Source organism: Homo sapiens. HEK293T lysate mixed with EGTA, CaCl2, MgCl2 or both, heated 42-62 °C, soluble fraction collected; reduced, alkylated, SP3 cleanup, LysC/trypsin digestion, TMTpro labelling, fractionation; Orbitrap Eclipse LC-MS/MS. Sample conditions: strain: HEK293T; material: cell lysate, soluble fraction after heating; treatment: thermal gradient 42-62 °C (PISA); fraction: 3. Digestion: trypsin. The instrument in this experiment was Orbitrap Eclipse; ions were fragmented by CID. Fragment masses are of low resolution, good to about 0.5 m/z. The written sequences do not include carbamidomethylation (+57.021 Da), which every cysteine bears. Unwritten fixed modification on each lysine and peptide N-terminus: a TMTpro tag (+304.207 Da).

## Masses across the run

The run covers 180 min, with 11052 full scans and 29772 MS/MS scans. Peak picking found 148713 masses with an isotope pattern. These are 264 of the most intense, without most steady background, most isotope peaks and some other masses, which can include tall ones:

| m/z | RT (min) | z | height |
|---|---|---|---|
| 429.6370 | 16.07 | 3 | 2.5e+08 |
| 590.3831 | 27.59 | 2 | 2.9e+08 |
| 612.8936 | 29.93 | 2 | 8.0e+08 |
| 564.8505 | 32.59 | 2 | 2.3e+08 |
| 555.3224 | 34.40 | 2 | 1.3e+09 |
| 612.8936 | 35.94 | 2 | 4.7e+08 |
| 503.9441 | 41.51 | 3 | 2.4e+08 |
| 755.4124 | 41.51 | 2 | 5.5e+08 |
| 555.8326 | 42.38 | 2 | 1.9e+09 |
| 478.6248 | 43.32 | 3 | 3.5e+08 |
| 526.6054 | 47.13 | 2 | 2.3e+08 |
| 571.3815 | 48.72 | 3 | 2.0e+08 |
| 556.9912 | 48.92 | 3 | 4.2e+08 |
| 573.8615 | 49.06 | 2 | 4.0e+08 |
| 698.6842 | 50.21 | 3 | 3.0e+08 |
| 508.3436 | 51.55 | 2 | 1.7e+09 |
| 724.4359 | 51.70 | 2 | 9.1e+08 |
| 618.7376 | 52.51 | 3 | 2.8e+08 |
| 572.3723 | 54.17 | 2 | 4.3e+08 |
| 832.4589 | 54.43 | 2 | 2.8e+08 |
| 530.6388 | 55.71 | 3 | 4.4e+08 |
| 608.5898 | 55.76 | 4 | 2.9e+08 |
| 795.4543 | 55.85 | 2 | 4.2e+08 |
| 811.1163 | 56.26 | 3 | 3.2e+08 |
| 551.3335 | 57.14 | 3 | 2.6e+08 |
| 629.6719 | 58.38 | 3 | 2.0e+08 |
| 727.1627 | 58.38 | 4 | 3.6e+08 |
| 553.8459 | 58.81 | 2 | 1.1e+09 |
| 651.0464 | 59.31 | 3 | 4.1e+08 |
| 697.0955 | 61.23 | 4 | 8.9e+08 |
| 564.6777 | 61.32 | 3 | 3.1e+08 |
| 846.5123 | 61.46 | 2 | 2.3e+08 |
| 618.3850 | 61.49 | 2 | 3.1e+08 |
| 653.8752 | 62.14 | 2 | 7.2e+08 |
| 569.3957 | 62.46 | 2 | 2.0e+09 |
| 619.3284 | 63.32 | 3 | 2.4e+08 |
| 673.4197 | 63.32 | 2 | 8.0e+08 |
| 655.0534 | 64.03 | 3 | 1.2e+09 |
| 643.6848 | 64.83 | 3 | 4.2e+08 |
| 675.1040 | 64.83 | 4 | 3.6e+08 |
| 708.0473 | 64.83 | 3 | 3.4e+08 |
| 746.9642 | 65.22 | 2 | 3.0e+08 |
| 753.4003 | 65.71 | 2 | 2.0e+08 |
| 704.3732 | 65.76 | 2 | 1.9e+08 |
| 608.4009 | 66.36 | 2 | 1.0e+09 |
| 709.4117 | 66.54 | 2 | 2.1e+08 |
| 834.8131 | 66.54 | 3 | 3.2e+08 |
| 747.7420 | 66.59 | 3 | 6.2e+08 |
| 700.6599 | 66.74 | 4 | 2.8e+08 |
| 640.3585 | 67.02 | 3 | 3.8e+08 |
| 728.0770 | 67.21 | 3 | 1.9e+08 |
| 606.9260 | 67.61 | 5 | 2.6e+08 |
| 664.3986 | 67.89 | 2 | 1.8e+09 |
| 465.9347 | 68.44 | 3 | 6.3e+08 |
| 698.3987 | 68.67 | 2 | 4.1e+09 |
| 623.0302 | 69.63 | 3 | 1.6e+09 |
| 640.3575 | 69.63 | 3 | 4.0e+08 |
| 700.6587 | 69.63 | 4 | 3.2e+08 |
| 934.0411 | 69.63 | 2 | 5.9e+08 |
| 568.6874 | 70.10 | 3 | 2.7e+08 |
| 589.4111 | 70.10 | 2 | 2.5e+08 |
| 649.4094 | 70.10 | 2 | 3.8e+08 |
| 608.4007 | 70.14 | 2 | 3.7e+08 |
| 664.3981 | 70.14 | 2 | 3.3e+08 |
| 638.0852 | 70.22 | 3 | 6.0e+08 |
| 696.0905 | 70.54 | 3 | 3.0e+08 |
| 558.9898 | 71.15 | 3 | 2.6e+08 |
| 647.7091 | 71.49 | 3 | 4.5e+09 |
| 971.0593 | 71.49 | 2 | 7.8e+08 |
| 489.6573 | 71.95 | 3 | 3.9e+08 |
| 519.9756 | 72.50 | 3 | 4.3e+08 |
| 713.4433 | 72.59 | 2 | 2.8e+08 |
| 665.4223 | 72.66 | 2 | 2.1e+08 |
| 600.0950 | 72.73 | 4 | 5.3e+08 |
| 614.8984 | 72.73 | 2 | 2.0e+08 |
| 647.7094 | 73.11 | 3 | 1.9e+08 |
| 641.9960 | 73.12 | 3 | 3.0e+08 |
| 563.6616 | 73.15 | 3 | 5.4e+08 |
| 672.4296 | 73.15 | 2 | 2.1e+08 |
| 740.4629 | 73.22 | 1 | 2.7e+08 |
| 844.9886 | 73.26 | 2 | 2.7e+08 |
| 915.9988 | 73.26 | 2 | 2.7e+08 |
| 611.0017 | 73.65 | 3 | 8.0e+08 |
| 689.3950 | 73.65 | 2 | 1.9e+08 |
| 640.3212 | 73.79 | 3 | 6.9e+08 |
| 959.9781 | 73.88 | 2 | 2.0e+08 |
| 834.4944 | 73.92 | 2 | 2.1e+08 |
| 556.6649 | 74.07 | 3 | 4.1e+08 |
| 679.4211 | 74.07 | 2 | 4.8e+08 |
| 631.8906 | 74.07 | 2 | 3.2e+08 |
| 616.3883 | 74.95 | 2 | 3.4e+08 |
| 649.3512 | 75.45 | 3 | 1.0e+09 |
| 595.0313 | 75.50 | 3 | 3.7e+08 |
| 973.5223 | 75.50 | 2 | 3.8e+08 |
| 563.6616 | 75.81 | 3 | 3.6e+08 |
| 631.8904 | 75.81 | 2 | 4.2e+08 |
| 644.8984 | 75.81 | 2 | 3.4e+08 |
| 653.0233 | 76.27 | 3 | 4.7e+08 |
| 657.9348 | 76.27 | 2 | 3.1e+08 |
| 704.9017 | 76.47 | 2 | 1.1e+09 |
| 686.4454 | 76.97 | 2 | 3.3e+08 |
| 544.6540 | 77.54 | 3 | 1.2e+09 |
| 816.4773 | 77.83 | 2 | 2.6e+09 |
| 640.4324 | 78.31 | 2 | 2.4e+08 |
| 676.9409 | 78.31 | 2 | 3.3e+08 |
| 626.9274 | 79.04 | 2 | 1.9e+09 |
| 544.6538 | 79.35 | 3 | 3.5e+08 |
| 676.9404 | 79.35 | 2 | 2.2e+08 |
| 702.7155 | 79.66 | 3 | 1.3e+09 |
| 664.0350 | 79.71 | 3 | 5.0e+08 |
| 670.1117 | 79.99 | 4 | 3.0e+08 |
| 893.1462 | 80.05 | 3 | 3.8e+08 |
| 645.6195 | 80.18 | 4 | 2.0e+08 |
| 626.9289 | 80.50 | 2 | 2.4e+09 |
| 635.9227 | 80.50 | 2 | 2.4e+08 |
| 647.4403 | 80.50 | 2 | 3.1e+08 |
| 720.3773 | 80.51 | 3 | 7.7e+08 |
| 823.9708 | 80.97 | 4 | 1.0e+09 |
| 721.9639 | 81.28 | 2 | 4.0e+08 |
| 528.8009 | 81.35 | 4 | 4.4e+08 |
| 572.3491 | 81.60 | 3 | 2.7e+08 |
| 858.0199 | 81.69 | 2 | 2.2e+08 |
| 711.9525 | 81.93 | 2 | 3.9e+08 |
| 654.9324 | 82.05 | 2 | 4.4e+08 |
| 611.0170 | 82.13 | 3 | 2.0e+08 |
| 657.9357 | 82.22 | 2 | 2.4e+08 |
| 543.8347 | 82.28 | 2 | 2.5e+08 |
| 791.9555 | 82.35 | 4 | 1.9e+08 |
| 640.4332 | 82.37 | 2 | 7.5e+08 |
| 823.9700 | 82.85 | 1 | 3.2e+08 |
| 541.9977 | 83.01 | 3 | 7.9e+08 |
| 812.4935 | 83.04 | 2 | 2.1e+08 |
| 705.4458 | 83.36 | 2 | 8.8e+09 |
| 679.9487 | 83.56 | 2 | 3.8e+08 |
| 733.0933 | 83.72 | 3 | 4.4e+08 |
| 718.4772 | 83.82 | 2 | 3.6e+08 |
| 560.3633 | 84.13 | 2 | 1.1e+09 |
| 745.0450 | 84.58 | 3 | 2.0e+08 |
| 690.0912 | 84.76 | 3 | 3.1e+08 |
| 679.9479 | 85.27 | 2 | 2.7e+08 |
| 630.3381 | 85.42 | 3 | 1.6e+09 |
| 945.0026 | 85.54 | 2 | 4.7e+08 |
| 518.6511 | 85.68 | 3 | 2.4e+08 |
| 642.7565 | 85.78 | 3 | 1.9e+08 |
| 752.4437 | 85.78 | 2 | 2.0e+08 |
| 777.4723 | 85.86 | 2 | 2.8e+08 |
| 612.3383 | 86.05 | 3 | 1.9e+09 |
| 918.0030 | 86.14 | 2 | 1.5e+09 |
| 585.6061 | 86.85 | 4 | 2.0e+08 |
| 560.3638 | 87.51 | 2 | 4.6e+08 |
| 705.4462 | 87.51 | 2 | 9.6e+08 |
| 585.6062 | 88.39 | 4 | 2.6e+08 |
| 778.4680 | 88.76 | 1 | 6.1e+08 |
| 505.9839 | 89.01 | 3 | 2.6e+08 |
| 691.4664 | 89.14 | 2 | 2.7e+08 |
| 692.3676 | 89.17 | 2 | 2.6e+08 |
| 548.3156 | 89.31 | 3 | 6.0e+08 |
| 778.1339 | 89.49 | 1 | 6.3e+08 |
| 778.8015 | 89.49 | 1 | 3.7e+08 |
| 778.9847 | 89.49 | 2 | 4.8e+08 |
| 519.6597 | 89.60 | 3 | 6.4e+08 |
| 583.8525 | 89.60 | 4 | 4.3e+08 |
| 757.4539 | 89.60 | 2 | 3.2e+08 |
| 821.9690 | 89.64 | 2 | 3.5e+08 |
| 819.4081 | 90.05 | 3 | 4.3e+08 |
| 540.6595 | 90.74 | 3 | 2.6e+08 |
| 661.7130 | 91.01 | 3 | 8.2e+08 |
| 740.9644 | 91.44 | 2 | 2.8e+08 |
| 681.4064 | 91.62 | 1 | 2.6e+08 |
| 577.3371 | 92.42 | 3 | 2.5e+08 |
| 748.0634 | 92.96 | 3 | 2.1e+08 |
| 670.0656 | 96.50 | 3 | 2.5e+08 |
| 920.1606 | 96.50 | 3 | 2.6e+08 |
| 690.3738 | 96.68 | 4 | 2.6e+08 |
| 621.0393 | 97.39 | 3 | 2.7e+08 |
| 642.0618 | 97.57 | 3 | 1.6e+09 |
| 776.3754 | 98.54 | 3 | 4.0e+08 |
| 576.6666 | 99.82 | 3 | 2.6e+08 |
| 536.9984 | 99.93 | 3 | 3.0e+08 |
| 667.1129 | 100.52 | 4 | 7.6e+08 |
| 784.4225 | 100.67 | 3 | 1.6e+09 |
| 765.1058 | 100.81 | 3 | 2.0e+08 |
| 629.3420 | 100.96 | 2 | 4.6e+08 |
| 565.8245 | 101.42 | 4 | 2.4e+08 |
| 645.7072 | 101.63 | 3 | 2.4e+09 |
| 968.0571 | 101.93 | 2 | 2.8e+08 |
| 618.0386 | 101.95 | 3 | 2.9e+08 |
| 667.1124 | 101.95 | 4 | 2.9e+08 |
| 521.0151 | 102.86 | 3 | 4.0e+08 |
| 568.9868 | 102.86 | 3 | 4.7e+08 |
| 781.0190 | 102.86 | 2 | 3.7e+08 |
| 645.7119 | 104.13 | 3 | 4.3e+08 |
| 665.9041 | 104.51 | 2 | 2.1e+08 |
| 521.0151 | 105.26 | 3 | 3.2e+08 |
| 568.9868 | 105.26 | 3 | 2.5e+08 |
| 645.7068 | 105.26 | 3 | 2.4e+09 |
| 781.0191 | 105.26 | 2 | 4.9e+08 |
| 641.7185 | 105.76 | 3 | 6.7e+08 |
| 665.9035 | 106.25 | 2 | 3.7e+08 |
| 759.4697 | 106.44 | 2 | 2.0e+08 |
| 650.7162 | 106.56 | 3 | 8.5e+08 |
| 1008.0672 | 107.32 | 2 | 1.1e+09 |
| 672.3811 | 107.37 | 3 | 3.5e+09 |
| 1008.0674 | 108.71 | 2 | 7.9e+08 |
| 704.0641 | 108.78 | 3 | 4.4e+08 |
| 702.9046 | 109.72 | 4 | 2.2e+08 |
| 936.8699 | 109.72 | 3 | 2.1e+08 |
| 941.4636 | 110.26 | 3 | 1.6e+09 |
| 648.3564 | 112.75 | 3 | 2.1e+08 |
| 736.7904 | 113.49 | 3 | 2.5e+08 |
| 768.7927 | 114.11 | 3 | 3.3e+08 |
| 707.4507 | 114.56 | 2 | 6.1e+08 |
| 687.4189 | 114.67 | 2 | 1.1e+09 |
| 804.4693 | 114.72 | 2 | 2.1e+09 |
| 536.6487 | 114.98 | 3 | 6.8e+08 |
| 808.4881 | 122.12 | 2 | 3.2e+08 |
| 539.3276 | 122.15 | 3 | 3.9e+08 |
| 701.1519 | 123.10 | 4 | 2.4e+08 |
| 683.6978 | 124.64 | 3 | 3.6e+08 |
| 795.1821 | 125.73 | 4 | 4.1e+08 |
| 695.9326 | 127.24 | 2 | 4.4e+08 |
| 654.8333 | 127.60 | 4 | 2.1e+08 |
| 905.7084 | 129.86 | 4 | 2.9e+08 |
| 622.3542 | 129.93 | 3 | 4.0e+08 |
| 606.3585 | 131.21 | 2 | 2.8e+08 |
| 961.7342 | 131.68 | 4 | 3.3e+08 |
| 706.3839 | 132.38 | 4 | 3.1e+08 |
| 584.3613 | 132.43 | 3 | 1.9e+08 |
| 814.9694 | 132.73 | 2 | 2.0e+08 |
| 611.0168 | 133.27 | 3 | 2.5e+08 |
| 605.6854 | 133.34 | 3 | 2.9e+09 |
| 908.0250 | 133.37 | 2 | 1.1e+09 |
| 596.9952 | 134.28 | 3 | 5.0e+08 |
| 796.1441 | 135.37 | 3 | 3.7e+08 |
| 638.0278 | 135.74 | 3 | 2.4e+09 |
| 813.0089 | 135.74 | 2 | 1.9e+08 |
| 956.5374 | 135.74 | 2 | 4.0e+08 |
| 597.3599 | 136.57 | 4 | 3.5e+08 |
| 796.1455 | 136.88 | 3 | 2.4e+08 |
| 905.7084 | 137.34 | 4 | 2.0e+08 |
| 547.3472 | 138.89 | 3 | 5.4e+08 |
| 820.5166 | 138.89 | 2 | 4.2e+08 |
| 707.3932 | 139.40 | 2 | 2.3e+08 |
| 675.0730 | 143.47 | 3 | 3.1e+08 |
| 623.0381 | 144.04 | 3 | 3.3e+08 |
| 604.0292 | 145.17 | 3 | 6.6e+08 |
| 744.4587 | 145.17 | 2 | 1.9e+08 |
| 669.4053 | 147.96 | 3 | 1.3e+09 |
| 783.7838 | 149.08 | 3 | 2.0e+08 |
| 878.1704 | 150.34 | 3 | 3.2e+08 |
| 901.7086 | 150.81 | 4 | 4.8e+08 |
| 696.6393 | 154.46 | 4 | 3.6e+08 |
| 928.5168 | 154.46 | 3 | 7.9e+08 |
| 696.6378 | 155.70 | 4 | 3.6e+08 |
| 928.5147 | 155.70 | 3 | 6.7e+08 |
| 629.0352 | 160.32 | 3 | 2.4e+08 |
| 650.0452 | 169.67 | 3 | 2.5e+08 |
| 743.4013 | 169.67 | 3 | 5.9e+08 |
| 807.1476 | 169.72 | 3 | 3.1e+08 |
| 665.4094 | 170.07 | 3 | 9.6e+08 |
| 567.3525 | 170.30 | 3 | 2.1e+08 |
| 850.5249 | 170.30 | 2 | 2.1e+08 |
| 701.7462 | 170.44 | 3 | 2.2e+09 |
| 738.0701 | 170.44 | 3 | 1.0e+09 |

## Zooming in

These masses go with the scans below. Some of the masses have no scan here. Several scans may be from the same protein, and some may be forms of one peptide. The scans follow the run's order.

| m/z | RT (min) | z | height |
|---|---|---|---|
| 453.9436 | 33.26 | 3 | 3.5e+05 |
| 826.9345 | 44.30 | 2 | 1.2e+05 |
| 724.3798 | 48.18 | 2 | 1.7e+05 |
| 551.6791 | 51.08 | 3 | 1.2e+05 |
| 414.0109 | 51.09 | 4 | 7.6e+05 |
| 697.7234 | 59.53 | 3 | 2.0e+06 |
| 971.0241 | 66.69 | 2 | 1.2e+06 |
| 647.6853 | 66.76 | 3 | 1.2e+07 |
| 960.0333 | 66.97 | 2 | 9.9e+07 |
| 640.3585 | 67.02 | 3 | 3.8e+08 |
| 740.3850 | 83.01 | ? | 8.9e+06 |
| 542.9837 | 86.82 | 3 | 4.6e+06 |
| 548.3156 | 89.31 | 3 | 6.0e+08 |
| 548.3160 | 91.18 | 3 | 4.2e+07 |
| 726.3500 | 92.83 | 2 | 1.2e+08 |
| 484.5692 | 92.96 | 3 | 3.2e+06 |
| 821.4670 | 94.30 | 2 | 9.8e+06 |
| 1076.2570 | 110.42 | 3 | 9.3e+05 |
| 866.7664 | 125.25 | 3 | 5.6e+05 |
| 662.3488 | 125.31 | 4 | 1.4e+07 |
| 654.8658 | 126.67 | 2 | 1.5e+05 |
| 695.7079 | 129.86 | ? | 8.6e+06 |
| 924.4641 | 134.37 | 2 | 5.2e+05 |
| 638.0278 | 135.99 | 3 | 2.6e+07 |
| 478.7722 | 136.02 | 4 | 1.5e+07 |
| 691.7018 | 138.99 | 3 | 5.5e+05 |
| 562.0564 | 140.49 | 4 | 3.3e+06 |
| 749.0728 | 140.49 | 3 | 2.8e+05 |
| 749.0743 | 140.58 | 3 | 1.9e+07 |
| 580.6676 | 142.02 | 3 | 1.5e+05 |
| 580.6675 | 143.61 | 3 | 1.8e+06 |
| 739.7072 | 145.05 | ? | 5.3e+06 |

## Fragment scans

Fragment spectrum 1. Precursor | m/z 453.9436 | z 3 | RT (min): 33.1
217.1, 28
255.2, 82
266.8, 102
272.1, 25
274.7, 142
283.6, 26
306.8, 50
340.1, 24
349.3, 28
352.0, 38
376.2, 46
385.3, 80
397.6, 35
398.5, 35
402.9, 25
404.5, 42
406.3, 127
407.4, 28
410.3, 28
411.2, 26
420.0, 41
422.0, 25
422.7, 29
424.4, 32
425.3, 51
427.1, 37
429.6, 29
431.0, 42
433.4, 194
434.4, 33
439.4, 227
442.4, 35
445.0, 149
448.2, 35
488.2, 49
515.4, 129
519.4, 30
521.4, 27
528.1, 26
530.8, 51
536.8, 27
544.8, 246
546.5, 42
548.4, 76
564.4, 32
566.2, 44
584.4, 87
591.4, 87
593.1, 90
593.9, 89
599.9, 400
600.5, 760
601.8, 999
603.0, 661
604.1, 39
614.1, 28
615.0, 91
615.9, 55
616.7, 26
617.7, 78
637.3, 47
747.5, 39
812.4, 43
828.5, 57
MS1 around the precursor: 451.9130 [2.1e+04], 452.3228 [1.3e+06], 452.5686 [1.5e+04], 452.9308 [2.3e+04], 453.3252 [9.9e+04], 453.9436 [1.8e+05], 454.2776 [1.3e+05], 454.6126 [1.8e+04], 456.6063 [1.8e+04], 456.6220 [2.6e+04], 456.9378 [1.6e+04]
Putative IDs:
1) ARPFQALPR | fairly confident, 95%
Protein: Microprocessor complex subunit DGCR8 (DGCR8, Q8WYQ5)
Interpreted peaks:
272.1 y2
385.3 y3
584.4 y5
828.5 y7
376.2 b1
266.8 b2 2+
544.8 b7 2+
255.2 y2-NH3
515.4 b2-NH3

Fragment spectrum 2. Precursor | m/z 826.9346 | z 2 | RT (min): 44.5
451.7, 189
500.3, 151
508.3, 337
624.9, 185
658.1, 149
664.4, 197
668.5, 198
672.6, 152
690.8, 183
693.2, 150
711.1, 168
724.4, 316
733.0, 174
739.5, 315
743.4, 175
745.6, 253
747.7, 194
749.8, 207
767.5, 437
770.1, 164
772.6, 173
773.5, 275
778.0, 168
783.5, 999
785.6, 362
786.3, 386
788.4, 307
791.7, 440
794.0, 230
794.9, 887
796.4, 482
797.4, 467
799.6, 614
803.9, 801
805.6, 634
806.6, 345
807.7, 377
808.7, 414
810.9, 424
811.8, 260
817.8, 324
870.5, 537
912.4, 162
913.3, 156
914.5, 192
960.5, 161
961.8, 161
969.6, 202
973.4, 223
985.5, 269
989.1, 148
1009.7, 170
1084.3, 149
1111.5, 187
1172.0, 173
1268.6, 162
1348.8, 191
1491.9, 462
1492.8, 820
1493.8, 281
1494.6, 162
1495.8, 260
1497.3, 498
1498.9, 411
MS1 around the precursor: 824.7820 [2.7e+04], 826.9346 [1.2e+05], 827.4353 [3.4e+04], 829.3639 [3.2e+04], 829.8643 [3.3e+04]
Putative IDs:
1) SEYVMACGK | fairly confident, 90%
Protein: Microprocessor complex subunit DGCR8 (DGCR8, Q8WYQ5)
Interpreted peaks:
508.3 y2
668.5 y3
739.5 y4
870.5 y5
969.6 y6
783.5 b4
914.5 b5
985.5 b6
817.8 prec-H2O 2+

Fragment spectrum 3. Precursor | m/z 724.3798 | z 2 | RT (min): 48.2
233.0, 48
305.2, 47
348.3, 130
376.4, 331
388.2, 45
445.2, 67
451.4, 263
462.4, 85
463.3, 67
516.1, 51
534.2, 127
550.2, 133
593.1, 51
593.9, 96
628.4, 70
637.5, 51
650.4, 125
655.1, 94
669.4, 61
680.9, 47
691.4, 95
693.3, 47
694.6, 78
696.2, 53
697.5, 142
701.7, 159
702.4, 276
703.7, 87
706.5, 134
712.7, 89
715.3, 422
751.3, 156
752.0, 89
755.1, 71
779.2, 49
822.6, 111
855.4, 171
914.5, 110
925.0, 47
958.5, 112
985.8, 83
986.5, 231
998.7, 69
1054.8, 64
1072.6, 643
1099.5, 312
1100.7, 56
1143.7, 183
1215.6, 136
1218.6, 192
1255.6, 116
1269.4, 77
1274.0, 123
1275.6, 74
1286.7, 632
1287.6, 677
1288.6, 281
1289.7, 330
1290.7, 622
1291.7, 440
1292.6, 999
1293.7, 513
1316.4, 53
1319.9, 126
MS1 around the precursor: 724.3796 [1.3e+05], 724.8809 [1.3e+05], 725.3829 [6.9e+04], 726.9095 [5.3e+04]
Putative IDs:
1) ASAYTGMLSSR | confident, 99%
Protein: InaD-like protein (PATJ, Q8NI35)
Interpreted peaks:
462.4 y4
650.4 y6
751.3 y7
914.5 y8
1072.6 y10
534.2 b3
697.5 b4
855.4 b6
986.5 b7
1099.5 b8
516.1 b3-H2O
1255.6 b10-H2O
348.3 a1
669.4 a4
958.5 a7
376.4 b1 or y7 2+
715.3 prec-H2O 2+

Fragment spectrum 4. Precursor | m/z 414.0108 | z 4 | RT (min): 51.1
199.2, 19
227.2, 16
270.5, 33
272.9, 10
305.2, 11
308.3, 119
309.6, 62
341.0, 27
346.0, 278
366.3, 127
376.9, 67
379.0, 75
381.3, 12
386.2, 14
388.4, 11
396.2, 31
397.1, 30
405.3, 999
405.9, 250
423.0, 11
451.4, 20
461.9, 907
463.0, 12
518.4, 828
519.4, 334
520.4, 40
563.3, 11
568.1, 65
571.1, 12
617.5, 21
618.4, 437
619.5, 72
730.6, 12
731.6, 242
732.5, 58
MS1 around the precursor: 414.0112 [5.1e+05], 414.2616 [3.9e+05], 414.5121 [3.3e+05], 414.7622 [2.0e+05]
Putative IDs:
1) TLVLLGAHGVGRR | confident, 99%
Protein: Peripheral plasma membrane protein CASK (CASK, O14936)
Interpreted peaks:
376.9 y7 2+
405.3 y8 2+
461.9 y9 2+
308.3 y9 3+
518.4 y10 2+
346.0 y10 3+
568.1 y11 2+
618.4 b3
731.6 b4
366.3 b4 2+
451.4 b6 2+
619.5 b3 isotope
732.5 b4 isotope

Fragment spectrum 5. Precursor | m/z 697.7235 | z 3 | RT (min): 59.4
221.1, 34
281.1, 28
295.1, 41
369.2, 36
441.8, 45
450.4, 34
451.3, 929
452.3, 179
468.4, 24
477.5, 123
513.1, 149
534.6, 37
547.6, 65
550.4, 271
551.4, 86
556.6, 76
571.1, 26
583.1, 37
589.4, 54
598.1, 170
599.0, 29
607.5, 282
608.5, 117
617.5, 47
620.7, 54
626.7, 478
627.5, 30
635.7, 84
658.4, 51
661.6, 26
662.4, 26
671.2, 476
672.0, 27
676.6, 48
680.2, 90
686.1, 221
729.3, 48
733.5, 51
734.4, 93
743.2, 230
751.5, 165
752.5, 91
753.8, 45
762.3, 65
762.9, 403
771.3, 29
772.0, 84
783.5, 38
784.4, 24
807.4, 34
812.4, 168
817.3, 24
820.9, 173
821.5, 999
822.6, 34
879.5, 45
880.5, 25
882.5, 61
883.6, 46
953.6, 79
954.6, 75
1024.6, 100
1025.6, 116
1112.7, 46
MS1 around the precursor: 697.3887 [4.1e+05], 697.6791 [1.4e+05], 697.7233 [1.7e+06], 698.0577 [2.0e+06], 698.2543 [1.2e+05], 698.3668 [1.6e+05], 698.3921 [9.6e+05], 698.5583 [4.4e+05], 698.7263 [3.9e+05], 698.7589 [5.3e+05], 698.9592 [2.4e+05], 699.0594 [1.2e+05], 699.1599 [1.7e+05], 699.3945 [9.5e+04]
Putative IDs:
1) YSVEVAASTGAGSGVK | confident, 99%
Protein: Roundabout homolog 1 (ROBO1, Q9Y6N7)
Interpreted peaks:
451.3 y1
550.4 y2
607.5 y3
751.5 y5
879.5 y7
534.6 y9 2+
468.4 b1
783.5 b4
882.5 b5
953.6 b6
477.5 b6 2+
1024.6 b7
635.7 b10 2+
671.2 b11 2+
743.2 b13 2+
820.9 b15 2+
733.5 y5-H2O
598.1 b9-H2O 2+
626.7 b10-H2O 2+
452.3 y1 isotope
551.4 y2 isotope
608.5 y3 isotope
752.5 y5 isotope
784.4 b4 isotope
880.5 y7 isotope

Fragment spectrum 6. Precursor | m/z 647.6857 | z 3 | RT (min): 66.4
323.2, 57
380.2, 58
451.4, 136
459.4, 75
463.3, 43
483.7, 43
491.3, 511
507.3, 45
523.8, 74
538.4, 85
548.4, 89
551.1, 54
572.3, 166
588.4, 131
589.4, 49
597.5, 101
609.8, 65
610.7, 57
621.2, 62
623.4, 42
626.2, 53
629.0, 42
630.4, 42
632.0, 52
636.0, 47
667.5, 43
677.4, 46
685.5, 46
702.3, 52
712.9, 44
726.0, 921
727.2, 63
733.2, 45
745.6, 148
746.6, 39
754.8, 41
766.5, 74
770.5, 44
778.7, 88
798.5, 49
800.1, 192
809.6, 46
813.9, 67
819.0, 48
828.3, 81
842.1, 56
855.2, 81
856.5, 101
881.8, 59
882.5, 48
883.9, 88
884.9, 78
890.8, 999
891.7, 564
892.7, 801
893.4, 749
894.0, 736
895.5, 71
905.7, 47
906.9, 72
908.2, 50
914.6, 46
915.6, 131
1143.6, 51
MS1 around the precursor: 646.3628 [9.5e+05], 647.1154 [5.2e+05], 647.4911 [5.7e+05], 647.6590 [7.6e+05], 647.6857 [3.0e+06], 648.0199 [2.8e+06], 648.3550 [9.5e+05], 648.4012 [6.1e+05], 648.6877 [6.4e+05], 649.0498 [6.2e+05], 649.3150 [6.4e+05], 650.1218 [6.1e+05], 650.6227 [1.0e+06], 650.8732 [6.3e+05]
Putative IDs:
1) GEPPLPEEDLSK plus a sodium ion in place of a proton (+21.982 Da), site not determined | fairly confident, 90%
Protein: Eukaryotic translation initiation factor 3 subunit H (EIF3H, O15372)
Interpreted peaks:
451.4 y1
538.4 y2
766.5 y4
1143.6 y7
572.3 y7 2+
629.0 y8 2+
677.4 y9 2+
726.0 y10 2+
491.3 b2
588.4 b3
685.5 b4
798.5 b5
463.3 a2
589.4 b3 isotope

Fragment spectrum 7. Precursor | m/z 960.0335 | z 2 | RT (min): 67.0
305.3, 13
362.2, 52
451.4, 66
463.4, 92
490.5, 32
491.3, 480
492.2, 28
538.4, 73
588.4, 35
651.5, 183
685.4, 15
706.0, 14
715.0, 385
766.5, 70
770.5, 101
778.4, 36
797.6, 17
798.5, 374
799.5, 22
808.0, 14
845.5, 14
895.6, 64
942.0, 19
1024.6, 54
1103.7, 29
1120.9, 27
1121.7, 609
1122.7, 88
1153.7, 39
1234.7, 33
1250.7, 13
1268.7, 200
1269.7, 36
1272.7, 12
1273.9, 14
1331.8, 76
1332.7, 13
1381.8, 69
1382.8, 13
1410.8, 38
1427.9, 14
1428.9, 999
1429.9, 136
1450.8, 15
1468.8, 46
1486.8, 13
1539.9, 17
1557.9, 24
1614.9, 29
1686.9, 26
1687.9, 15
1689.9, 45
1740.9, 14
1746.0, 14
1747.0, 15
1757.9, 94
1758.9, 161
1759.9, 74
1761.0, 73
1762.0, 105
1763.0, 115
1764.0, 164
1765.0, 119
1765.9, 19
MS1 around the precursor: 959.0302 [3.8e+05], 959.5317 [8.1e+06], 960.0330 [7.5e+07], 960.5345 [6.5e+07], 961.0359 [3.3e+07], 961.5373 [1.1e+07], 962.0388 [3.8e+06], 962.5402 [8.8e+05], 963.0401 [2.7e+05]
Against scan 6, the neutral mass is about 21.98 Da lighter. Recurring here: that scan's b2, b3, b4, b5, y1, y2 and y4. Shifted by that mass, divided by the ion's charge: scan 6's y7 to 1121.7, y10 2+ to 715.0.
Putative IDs:
1) GEPPLPEEDLSK | confident, 99%
Protein: Eukaryotic translation initiation factor 3 subunit H (EIF3H, O15372)
Interpreted peaks:
451.4 y1
538.4 y2
651.5 y3
766.5 y4
1121.7 y7
1234.7 y8
1331.8 y9
1428.9 y10
715.0 y10 2+
1557.9 y11
362.2 b1
491.3 b2
588.4 b3
685.4 b4
798.5 b5
1153.7 b8
1268.7 b9
1381.8 b10
1468.8 b11
1103.7 y7-H2O
1410.8 y10-H2O
1539.9 y11-H2O
1250.7 b9-H2O
1450.8 b11-H2O
463.4 a2
770.5 a5
492.2 b2 isotope
799.5 b5 isotope
1122.7 y7 isotope
1269.7 b9 isotope
1332.7 y9 isotope
1382.8 b10 isotope
1429.9 y10 isotope

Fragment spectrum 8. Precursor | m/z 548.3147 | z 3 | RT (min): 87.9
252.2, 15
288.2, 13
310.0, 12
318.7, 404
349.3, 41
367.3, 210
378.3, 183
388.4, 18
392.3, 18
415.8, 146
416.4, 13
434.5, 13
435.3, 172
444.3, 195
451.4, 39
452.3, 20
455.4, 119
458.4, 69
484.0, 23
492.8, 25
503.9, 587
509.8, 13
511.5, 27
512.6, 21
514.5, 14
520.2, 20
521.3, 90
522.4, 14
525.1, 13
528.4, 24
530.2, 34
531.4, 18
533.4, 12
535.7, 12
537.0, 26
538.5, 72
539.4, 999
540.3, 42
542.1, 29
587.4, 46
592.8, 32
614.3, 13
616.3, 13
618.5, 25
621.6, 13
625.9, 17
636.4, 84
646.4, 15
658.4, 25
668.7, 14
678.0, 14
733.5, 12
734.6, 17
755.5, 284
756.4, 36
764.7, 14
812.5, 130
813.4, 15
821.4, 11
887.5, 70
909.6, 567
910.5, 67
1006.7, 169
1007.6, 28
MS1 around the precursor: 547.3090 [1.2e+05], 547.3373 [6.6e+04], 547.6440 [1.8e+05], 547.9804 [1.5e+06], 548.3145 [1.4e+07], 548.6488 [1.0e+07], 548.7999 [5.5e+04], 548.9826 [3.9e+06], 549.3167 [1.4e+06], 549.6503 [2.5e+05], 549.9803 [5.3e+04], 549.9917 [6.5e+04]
Putative IDs:
1) SFPPPGPAEGLLR via the M+1 peak | confident, 99%
Protein: Methylosome subunit pICln (CLNS1A, P54105)
Interpreted peaks:
458.4 y4
587.4 y5
658.4 y6
755.5 y7
378.3 y7 2+
812.5 y8
909.6 y9
455.4 y9 2+
1006.7 y10
503.9 y10 2+
539.4 b2
636.4 b3
318.7 b3 2+
367.3 b4 2+
415.8 b5 2+
887.5 b6
444.3 b6 2+
492.8 b7 2+
528.4 b8 2+
592.8 b9 2+
521.3 b2-H2O
435.3 b6-H2O 2+
484.0 b7-H2O 2+
542.1 prec-H2O 3+
522.4 b2-H2O isotope
540.3 b2 isotope
756.4 y7 isotope
813.4 y8 isotope
910.5 y9 isotope
1007.6 y10 isotope

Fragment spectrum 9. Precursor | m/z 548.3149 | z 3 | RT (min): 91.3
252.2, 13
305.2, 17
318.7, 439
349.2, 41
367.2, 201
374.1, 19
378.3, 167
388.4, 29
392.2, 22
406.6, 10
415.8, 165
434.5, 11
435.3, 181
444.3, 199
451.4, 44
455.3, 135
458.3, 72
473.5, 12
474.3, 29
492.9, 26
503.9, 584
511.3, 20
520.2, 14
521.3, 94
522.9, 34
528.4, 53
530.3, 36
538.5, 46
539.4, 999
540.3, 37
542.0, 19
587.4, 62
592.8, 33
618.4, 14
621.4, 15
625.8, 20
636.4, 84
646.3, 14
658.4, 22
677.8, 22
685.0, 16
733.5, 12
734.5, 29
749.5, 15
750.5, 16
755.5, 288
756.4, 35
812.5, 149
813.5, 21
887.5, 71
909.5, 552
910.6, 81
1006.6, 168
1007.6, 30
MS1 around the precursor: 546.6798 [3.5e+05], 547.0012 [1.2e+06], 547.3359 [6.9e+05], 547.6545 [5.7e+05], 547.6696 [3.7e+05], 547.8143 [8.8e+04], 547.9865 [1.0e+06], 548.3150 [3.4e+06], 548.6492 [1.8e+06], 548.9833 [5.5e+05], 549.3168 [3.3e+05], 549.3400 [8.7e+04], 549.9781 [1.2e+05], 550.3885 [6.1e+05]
Putative IDs:
1) SFPPPGPAEGLLR via the M+1 peak | confident, 99%
Protein: Methylosome subunit pICln (CLNS1A, P54105)
Interpreted peaks:
458.3 y4
587.4 y5
658.4 y6
755.5 y7
378.3 y7 2+
812.5 y8
909.5 y9
455.3 y9 2+
1006.6 y10
503.9 y10 2+
392.2 b1
539.4 b2
636.4 b3
318.7 b3 2+
367.2 b4 2+
415.8 b5 2+
887.5 b6
444.3 b6 2+
492.9 b7 2+
528.4 b8 2+
592.8 b9 2+
734.5 b12 2+
521.3 b2-H2O
435.3 b6-H2O 2+
511.3 a2
540.3 b2 isotope
756.4 y7 isotope
813.5 y8 isotope
910.6 y9 isotope
1007.6 y10 isotope

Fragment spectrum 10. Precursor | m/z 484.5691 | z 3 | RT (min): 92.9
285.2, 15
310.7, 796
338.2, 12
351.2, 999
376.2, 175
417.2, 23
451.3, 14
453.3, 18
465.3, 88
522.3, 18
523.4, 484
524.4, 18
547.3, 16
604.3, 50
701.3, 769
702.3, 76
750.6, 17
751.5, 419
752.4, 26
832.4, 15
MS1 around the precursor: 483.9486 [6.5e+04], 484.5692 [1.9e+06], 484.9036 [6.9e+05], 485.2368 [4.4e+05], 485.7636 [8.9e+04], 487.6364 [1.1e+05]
Putative IDs:
1) AFPMPGFDEH | confident, 99%
Protein: Serine hydroxymethyltransferase, mitochondrial (SHMT2, P34897)
Interpreted peaks:
285.2 y2
547.3 y4
604.3 y5
701.3 y6
351.2 y6 2+
832.4 y7
465.3 y8 2+
376.2 b1
523.4 b2
310.7 b3 2+
751.5 b4
524.4 b2 isotope
702.3 y6 isotope
752.4 b4 isotope

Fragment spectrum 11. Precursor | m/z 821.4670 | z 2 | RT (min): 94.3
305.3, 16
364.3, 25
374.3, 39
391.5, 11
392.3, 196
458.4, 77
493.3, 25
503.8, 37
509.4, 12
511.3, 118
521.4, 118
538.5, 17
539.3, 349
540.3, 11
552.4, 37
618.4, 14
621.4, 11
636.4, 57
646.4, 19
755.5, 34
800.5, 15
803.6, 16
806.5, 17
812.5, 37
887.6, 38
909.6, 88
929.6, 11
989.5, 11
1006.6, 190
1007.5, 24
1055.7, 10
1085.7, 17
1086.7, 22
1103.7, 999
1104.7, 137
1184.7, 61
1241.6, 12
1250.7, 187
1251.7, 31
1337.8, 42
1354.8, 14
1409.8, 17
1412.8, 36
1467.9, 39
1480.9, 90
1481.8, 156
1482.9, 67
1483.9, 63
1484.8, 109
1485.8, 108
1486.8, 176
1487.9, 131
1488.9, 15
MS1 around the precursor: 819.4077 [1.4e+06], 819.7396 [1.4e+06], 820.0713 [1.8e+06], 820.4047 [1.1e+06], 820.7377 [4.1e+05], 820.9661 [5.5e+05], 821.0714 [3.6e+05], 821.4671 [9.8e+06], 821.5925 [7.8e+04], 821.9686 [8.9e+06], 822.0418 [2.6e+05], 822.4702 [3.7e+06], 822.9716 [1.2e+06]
Putative IDs:
1) SFPPPGPAEGLLR | confident, 99%
Protein: Methylosome subunit pICln (CLNS1A, P54105)
Interpreted peaks:
458.4 y4
755.5 y7
909.6 y9
1006.6 y10
503.8 y10 2+
1103.7 y11
552.4 y11 2+
1250.7 y12
392.3 b1
539.3 b2
636.4 b3
887.6 b6
1055.7 b8
1184.7 b9
1241.6 b10
1354.8 b11
1467.9 b12
1085.7 y11-H2O
1086.7 y11-NH3
521.4 b2-H2O
618.4 b3-H2O
1337.8 b11-NH3
364.3 a1
511.3 a2
540.3 b2 isotope
1007.5 y10 isotope
1104.7 y11 isotope
1251.7 y12 isotope

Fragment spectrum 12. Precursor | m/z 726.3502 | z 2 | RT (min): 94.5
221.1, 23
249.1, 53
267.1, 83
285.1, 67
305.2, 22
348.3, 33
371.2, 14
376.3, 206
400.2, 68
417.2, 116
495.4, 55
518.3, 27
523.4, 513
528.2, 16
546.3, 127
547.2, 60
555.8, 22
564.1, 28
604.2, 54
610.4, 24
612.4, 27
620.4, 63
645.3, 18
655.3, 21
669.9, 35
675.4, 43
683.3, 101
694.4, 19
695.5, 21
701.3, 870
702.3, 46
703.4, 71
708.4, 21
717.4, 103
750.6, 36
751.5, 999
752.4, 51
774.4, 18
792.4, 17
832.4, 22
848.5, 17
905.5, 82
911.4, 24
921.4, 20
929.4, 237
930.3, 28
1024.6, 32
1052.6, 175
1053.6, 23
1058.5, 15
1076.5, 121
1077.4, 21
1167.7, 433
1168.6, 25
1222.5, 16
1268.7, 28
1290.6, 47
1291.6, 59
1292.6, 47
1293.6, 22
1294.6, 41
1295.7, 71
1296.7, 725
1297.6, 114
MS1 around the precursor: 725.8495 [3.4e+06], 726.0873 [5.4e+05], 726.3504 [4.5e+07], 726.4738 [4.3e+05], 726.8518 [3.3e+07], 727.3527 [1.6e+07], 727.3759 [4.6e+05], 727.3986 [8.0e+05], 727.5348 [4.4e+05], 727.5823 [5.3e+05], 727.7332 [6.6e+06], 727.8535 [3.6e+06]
Same neutral mass as scan 10, at another charge, but 2 min later. Recurring here: scan 10's b1, b2, b4, y2, y4, y5, y6 and y7.
Putative IDs:
1) AFPMPGFDEH | confident, 99%
Protein: Serine hydroxymethyltransferase, mitochondrial (SHMT2, P34897)
Interpreted peaks:
285.1 y2
400.2 y3
547.2 y4
604.2 y5
701.3 y6
832.4 y7
929.4 y8
1076.5 y9
376.3 b1
523.4 b2
620.4 b3
751.5 b4
848.5 b5
905.5 b6
1052.6 b7
1167.7 b8
1296.7 b9
267.1 y2-H2O
683.3 y6-H2O
911.4 y8-H2O
1058.5 y9-H2O
348.3 a1
495.4 a2
1024.6 a7
1268.7 a9
717.4 prec-H2O 2+
702.3 y6 isotope
752.4 b4 isotope
930.3 y8 isotope
1053.6 b7 isotope
1077.4 y9 isotope
1168.6 b8 isotope
1297.6 b9 isotope

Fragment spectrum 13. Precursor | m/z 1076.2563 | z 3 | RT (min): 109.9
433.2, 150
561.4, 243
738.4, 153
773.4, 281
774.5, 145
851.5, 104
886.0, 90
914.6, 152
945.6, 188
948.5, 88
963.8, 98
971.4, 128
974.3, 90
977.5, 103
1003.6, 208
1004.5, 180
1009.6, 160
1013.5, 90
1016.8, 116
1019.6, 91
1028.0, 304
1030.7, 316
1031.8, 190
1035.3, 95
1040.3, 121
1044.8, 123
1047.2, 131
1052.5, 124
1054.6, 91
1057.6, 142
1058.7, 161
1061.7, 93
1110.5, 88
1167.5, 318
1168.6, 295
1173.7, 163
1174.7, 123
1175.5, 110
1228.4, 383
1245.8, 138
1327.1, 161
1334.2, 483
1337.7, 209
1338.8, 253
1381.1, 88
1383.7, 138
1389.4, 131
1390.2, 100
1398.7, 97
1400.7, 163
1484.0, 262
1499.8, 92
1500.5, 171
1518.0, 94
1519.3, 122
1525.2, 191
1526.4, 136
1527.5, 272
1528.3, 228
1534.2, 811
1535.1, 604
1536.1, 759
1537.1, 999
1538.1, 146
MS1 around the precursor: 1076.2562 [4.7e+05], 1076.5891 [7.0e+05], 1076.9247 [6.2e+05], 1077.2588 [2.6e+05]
Putative IDs:
1) QQPDTEAVLNGKGLGTGTLYIAESR | confident, 99%
Protein: Methylosome subunit pICln (CLNS1A, P54105)
Interpreted peaks:
738.4 y6
851.5 y7
1009.6 y9
1110.5 y10
1167.5 y11
1337.7 y13
886.0 y14 2+
1028.0 y17 2+
433.2 b1
561.4 b2
773.4 b4
1003.6 b6
1173.7 b8
1400.7 b10
945.6 b12 2+
974.3 b13 2+
1030.7 b14 2+
1327.1 b20 2+
1518.0 b24-H2O 2+
1383.7 b10-NH3 or b21 2+
774.5 b4 isotope
1168.6 y11 isotope
1174.7 b8 isotope

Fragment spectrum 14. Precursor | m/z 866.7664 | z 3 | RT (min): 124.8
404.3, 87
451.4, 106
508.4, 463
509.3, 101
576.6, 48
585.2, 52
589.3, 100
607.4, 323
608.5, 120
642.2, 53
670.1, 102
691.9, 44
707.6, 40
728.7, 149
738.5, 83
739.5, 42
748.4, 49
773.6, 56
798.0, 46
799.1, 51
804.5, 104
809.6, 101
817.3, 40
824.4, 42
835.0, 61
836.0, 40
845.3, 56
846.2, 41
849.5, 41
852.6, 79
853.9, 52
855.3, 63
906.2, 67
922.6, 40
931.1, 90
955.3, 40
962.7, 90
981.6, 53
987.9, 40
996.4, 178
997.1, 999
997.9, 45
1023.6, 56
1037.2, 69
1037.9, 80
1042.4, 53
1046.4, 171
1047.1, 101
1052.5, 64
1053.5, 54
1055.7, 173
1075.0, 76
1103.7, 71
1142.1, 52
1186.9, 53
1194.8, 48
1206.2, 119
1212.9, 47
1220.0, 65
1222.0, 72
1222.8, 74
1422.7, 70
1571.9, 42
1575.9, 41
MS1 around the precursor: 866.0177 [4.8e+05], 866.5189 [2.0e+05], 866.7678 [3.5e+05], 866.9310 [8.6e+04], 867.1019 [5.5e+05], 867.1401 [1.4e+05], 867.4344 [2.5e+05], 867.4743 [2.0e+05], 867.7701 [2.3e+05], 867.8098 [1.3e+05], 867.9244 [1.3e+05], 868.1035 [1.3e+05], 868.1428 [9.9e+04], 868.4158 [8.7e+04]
Putative IDs:
1) VTAGDMGSYTCVAENMVGK | confident, 99%
Protein: Roundabout homolog 1 (ROBO1, Q9Y6N7)
Interpreted peaks:
451.4 y1
508.4 y2
607.4 y3
738.5 y4
852.6 y5
981.6 y6
1052.5 y7
1575.9 y11
404.3 b1
748.4 b5
1023.6 b8
809.6 b13 2+
931.1 b15 2+
996.4 b16 2+
1046.4 b17 2+
509.3 y2 isotope
608.5 y3 isotope
739.5 y4 isotope
1053.5 y7 isotope

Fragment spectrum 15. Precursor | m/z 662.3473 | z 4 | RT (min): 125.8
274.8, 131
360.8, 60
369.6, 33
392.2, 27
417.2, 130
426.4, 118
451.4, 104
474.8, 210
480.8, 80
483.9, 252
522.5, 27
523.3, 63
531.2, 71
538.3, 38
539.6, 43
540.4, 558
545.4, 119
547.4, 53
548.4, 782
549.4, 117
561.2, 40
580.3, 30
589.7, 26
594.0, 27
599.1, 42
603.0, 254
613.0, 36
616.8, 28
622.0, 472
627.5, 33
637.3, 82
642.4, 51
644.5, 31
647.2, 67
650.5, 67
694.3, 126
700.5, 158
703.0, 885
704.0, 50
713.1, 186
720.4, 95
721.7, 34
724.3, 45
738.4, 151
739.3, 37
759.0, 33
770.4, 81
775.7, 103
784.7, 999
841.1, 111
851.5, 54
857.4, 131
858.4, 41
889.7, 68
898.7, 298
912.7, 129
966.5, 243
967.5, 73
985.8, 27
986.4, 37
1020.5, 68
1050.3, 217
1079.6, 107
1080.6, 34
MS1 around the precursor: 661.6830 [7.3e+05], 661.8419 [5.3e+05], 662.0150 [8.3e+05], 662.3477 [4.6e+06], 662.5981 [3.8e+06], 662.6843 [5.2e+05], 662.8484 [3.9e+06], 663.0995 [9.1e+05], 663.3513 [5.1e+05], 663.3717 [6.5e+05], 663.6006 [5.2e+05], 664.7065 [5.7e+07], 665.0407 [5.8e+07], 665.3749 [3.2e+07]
Putative IDs:
1) SMGGTLDLYSIDEHFQPK | confident, 99%
Protein: Prolyl 3-hydroxylase OGFOD1 (OGFOD1, Q8N543)
Interpreted peaks:
451.4 y1
548.4 y2
274.8 y2 2+
480.8 y5 2+
545.4 y6 2+
603.0 y7 2+
703.0 y9 2+
784.7 y10 2+
841.1 y11 2+
898.7 y12 2+
392.2 b1
523.3 b2
580.3 b3
637.3 b4
738.4 b5
851.5 b6
426.4 b6 2+
966.5 b7
483.9 b7 2+
1079.6 b8
540.4 b8 2+
622.0 b9 2+
912.7 b14 2+
1050.3 b16 2+
775.7 y10-H2O 2+
720.4 b5-H2O
713.1 b11-H2O 2+
770.4 b12-H2O 2+
549.4 y2 isotope
739.3 b5 isotope
967.5 b7 isotope
1080.6 b8 isotope

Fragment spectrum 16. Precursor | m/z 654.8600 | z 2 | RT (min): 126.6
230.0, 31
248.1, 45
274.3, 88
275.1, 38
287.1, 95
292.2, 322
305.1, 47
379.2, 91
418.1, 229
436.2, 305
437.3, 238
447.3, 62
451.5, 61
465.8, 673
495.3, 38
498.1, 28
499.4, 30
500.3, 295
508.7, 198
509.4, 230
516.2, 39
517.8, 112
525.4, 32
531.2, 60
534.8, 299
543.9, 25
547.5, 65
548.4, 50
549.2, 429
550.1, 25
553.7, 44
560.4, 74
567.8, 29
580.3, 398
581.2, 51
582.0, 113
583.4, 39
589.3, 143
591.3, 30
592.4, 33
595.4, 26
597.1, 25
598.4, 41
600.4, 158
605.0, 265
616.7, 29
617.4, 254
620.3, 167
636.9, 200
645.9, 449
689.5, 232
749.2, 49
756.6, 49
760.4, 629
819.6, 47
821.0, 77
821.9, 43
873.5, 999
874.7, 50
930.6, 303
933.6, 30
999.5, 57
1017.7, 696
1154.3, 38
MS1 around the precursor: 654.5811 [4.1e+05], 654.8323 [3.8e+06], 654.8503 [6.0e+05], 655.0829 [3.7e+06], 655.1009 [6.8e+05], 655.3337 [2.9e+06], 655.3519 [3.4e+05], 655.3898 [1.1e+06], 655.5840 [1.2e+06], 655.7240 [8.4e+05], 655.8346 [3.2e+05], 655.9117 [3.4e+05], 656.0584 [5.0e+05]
Putative IDs:
1) AALEALGSCL | confident, 99%
Protein: Serine hydroxymethyltransferase, mitochondrial (SHMT2, P34897)
Interpreted peaks:
292.2 y2
379.2 y3
436.2 y4
549.2 y5
620.3 y6
933.6 y9
447.3 b2
560.4 b3
689.5 b4
760.4 b5
873.5 b6
930.6 b7
1017.7 b8
418.1 y4-H2O
531.2 y5-H2O
999.5 b8-H2O
645.9 prec-H2O 2+
550.1 y5 isotope

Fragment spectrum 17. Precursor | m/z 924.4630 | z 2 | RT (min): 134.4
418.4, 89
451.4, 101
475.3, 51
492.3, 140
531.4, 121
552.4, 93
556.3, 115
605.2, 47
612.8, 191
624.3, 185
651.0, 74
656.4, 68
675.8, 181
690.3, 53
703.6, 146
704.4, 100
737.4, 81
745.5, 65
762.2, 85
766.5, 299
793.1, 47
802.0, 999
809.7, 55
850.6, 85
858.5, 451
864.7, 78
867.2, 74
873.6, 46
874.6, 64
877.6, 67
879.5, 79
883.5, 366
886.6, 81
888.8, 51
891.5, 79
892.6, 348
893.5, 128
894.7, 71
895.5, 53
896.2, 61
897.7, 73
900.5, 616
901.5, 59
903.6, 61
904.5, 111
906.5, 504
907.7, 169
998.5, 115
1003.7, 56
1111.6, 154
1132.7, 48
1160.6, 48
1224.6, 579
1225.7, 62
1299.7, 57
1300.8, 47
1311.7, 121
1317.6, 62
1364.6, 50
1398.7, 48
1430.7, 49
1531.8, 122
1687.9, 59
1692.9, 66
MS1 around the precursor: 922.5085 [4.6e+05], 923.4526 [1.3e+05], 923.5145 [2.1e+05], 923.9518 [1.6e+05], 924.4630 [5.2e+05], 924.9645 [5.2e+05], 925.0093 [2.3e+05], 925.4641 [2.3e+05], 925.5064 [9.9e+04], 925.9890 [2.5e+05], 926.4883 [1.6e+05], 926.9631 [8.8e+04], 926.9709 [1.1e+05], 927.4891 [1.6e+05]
Putative IDs:
1) SQMESMLISGYALN | confident, 99%
Protein: T-complex protein 1 subunit alpha (TCP1, P17987)
Interpreted peaks:
624.3 y6
737.4 y7
850.6 y8
998.5 b6
1111.6 b7
1224.6 b8
1311.7 b9
1531.8 b11
492.3 a2
1687.9 a13
1225.7 b8 isotope

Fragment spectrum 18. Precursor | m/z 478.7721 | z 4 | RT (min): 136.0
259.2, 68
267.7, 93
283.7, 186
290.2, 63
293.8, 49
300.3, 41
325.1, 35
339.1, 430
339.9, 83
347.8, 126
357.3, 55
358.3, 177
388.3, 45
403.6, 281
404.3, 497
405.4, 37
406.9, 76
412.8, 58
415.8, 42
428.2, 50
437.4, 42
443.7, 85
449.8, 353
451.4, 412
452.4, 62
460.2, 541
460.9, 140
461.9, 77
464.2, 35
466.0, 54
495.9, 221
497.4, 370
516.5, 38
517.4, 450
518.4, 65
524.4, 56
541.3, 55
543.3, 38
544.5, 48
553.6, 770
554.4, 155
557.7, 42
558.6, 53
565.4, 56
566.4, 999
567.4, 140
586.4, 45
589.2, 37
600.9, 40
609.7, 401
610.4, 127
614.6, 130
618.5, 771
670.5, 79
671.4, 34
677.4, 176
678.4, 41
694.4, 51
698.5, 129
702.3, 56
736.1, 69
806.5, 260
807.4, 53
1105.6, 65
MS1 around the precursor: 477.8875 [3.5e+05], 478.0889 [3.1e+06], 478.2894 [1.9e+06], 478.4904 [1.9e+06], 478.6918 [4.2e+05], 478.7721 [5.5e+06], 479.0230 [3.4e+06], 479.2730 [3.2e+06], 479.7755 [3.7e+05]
Putative IDs:
1) VLCELADLQDK | confident, 99%
Protein: T-complex protein 1 subunit alpha (TCP1, P17987)
Interpreted peaks:
451.4 y1
566.4 y2
283.7 y2 2+
694.4 y3
347.8 y3 2+
497.4 y6 2+
618.5 y8 2+
698.5 y9 2+
404.3 b1
517.4 b2
677.4 b3
806.5 b4
460.2 b5 2+
495.9 b6 2+
1105.6 b7
609.7 b8 2+
553.6 b7 2+ or y7 2+
405.4 b1 isotope
452.4 y1 isotope
518.4 b2 isotope
567.4 y2 isotope
678.4 b3 isotope

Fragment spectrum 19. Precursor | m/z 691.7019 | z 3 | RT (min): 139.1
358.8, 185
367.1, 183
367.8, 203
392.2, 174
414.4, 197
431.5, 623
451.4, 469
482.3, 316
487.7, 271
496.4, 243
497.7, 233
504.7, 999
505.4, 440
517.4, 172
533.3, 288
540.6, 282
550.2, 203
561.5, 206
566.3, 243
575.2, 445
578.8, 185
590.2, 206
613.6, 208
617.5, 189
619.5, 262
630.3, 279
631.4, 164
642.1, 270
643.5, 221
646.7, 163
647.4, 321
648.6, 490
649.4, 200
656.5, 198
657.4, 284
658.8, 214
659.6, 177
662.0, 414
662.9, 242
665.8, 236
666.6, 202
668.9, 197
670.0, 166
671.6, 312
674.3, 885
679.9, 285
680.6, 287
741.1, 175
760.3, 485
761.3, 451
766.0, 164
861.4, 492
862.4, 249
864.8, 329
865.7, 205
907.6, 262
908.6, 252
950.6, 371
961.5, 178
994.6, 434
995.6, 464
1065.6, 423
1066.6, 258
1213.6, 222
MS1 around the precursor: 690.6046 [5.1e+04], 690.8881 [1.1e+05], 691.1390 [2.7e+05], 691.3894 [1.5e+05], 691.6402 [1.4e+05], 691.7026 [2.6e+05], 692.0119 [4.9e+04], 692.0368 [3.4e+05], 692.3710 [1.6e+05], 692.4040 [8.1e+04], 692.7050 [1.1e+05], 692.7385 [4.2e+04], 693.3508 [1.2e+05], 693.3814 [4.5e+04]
Putative IDs: no reliable match

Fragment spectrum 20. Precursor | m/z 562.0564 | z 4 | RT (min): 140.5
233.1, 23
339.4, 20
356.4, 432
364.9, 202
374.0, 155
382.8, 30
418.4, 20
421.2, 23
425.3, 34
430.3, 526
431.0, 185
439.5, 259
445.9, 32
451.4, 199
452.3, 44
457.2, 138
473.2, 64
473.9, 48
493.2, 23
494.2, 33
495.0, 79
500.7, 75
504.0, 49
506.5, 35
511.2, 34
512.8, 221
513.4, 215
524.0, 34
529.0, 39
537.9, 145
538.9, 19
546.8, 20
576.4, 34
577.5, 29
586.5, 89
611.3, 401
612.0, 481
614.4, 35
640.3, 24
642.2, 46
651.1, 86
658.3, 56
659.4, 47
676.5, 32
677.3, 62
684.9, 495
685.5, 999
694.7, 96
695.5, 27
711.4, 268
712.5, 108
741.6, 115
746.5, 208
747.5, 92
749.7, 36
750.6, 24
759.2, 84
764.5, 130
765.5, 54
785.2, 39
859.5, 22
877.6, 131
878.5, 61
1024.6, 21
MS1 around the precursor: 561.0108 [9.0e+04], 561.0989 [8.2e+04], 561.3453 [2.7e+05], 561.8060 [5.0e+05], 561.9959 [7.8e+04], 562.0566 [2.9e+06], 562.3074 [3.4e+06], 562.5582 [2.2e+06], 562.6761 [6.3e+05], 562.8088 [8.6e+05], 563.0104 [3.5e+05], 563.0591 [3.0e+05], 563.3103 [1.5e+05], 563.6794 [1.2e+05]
Putative IDs:
1) ISATSIFFESM(+15.99)PYK | confident, 99%
Protein: Serine hydroxymethyltransferase, mitochondrial (SHMT2, P34897) (or a close relative)
Interpreted peaks:
451.4 y1
614.4 y2
711.4 y3
356.4 y3 2+
537.9 y6 2+
611.3 y7 2+
684.9 y8 2+
741.6 y9 2+
785.2 y10 2+
418.4 b1
576.4 b3
677.3 b4
764.5 b5
877.6 b6
439.5 b6 2+
1024.6 b7
512.8 b7 2+
586.5 b8 2+
651.1 b9 2+
694.7 b10 2+
746.5 b5-H2O
859.5 b6-H2O
759.2 b11-H2O 2+
452.3 y1 isotope
712.5 y3 isotope
747.5 b5-H2O isotope
765.5 b5 isotope
878.5 b6 isotope

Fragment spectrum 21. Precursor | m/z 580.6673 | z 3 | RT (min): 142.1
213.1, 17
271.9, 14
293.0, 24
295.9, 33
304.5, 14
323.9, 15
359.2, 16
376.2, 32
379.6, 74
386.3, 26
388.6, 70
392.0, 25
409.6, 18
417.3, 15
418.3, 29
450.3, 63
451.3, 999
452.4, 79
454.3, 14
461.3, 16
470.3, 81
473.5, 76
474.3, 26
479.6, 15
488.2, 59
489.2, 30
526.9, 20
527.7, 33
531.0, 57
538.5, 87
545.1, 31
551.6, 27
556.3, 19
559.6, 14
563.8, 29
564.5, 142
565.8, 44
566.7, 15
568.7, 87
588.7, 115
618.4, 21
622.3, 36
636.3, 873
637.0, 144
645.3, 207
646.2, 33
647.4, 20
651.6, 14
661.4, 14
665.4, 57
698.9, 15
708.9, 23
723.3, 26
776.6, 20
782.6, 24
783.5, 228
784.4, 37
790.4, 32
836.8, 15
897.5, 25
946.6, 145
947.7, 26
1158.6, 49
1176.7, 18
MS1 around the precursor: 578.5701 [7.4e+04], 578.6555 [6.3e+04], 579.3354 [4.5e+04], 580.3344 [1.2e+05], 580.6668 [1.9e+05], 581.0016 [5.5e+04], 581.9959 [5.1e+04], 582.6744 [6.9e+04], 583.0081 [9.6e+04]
Putative IDs:
1) LSMFYETLK | confident, 99%
Protein: InaD-like protein (PATJ, Q8NI35)
Interpreted peaks:
451.3 y1
564.5 y2
665.4 y3
418.3 b1
636.3 b3
783.5 b4
946.6 b5
538.5 b6 2+
588.7 b7 2+
645.3 b8 2+
470.3 y5-H2O 2+
1158.6 b7-H2O
452.4 y1 isotope
784.4 b4 isotope
947.7 b5 isotope

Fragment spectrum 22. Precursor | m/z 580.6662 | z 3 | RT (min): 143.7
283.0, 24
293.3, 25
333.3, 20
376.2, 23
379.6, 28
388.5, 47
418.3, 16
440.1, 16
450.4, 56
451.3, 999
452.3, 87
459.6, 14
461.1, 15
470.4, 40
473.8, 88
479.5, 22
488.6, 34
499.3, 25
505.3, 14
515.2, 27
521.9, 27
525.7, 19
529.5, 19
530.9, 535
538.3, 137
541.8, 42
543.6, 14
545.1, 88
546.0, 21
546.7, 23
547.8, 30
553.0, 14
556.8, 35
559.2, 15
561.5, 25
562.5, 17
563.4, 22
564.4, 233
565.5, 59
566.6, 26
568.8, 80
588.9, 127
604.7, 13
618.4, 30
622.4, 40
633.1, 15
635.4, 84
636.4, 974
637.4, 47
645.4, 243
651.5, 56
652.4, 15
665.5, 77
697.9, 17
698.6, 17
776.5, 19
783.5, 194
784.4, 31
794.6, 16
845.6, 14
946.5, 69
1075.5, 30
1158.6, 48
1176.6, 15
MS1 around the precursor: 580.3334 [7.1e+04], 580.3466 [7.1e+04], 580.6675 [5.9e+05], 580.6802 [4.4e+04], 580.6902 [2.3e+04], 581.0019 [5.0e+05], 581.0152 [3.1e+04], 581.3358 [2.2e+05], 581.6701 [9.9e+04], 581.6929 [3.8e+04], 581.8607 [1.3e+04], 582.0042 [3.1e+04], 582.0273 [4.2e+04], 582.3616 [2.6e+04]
Same precursor as scan 21, but 2 min later. The peaks in common include that scan's b4, b5, b6 2+, b7 2+, b8 2+, y1, y2 and y3.
Putative IDs:
1) LSMFYETLK | confident, 99%
Protein: InaD-like protein (PATJ, Q8NI35)
Interpreted peaks:
451.3 y1
564.4 y2
665.5 y3
794.6 y4
479.5 y5 2+
636.4 b3
783.5 b4
946.5 b5
473.8 b5 2+
1075.5 b6
538.3 b6 2+
1176.6 b7
588.9 b7 2+
645.4 b8 2+
470.4 y5-H2O 2+
1158.6 b7-H2O
452.3 y1 isotope
565.5 y2 isotope
637.4 b3 isotope
784.4 b4 isotope

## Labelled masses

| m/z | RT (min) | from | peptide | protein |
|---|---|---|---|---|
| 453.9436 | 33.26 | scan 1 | ARPFQALPR | DGCR8 |
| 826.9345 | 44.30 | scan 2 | SEYVMACGK | DGCR8 |
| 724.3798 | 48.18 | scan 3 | ASAYTGMLSSR | PATJ |
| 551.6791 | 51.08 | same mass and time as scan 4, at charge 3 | TLVLLGAHGVGRR | CASK |
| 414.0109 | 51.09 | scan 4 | TLVLLGAHGVGRR | CASK |
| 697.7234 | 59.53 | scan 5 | YSVEVAASTGAGSGVK | ROBO1 |
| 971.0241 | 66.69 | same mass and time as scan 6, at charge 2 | GEPPLPEEDLSK with a sodium ion in place of a proton (+21.982 Da) (unlocalised) | EIF3H |
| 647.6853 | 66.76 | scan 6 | GEPPLPEEDLSK plus a sodium ion in place of a proton (+21.982 Da), site not determined | EIF3H |
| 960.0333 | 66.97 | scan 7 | GEPPLPEEDLSK | EIF3H |
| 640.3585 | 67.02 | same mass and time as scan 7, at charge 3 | GEPPLPEEDLSK | EIF3H |
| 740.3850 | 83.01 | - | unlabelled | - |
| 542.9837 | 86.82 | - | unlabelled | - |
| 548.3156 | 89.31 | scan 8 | SFPPPGPAEGLLR via the M+1 peak | CLNS1A |
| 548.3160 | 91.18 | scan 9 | SFPPPGPAEGLLR via the M+1 peak | CLNS1A |
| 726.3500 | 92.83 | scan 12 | AFPMPGFDEH | SHMT2 |
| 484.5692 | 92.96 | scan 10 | AFPMPGFDEH | SHMT2 |
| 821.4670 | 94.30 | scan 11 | SFPPPGPAEGLLR | CLNS1A |
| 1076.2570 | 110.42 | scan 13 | QQPDTEAVLNGKGLGTGTLYIAESR | CLNS1A |
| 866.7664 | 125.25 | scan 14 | VTAGDMGSYTCVAENMVGK | ROBO1 |
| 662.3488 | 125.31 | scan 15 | SMGGTLDLYSIDEHFQPK | OGFOD1 |
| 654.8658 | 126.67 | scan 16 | AALEALGSCL | SHMT2 |
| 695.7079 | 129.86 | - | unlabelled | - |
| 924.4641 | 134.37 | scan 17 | SQMESMLISGYALN | TCP1 |
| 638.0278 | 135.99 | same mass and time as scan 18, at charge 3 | VLCELADLQDK | TCP1 |
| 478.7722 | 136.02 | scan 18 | VLCELADLQDK | TCP1 |
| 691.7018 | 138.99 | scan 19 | unlabelled | - |
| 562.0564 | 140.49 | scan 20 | ISATSIFFESM(+15.99)PYK | SHMT2 (or a close relative) |
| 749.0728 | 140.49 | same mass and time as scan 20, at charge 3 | ISATSIFFESM(+15.99)PYK | SHMT2 (or a close relative) |
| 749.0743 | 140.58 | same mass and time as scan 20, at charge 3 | ISATSIFFESM(+15.99)PYK | SHMT2 (or a close relative) |
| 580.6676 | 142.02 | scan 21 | LSMFYETLK | PATJ |
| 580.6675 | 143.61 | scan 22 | LSMFYETLK | PATJ |
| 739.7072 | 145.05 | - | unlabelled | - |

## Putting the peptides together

- Scans 1 and 2: 2 peptides of Microprocessor complex subunit DGCR8 (DGCR8, Q8WYQ5). These scans cover residues 24-32 and 651-659 of its 773 residues.
- Scans 3, 21 and 22: 2 peptides of InaD-like protein (PATJ, Q8NI35). These scans cover residues 35-43 and 1028-1038 of its 1801 residues.
- Scans 5 and 14: 2 peptides of Roundabout homolog 1 (ROBO1, Q9Y6N7). These scans cover residues 320-338 and 848-863 of its 1651 residues.
- Scans 8, 9, 11 and 13: 2 peptides of Methylosome subunit pICln (CLNS1A, P54105). These scans cover residues 6-43 of its 237 residues.
- Scans 10, 12, 16 and 20: 3 peptides of Serine hydroxymethyltransferase, mitochondrial (SHMT2, P34897). These scans cover residues 83-92, 183-196 and 495-504 of its 504 residues. 1 of the peptides could also come from a close relative.
- Scans 17 and 18: 2 peptides of T-complex protein 1 subunit alpha (TCP1, P17987). These scans cover residues 74-84 and 204-217 of its 556 residues.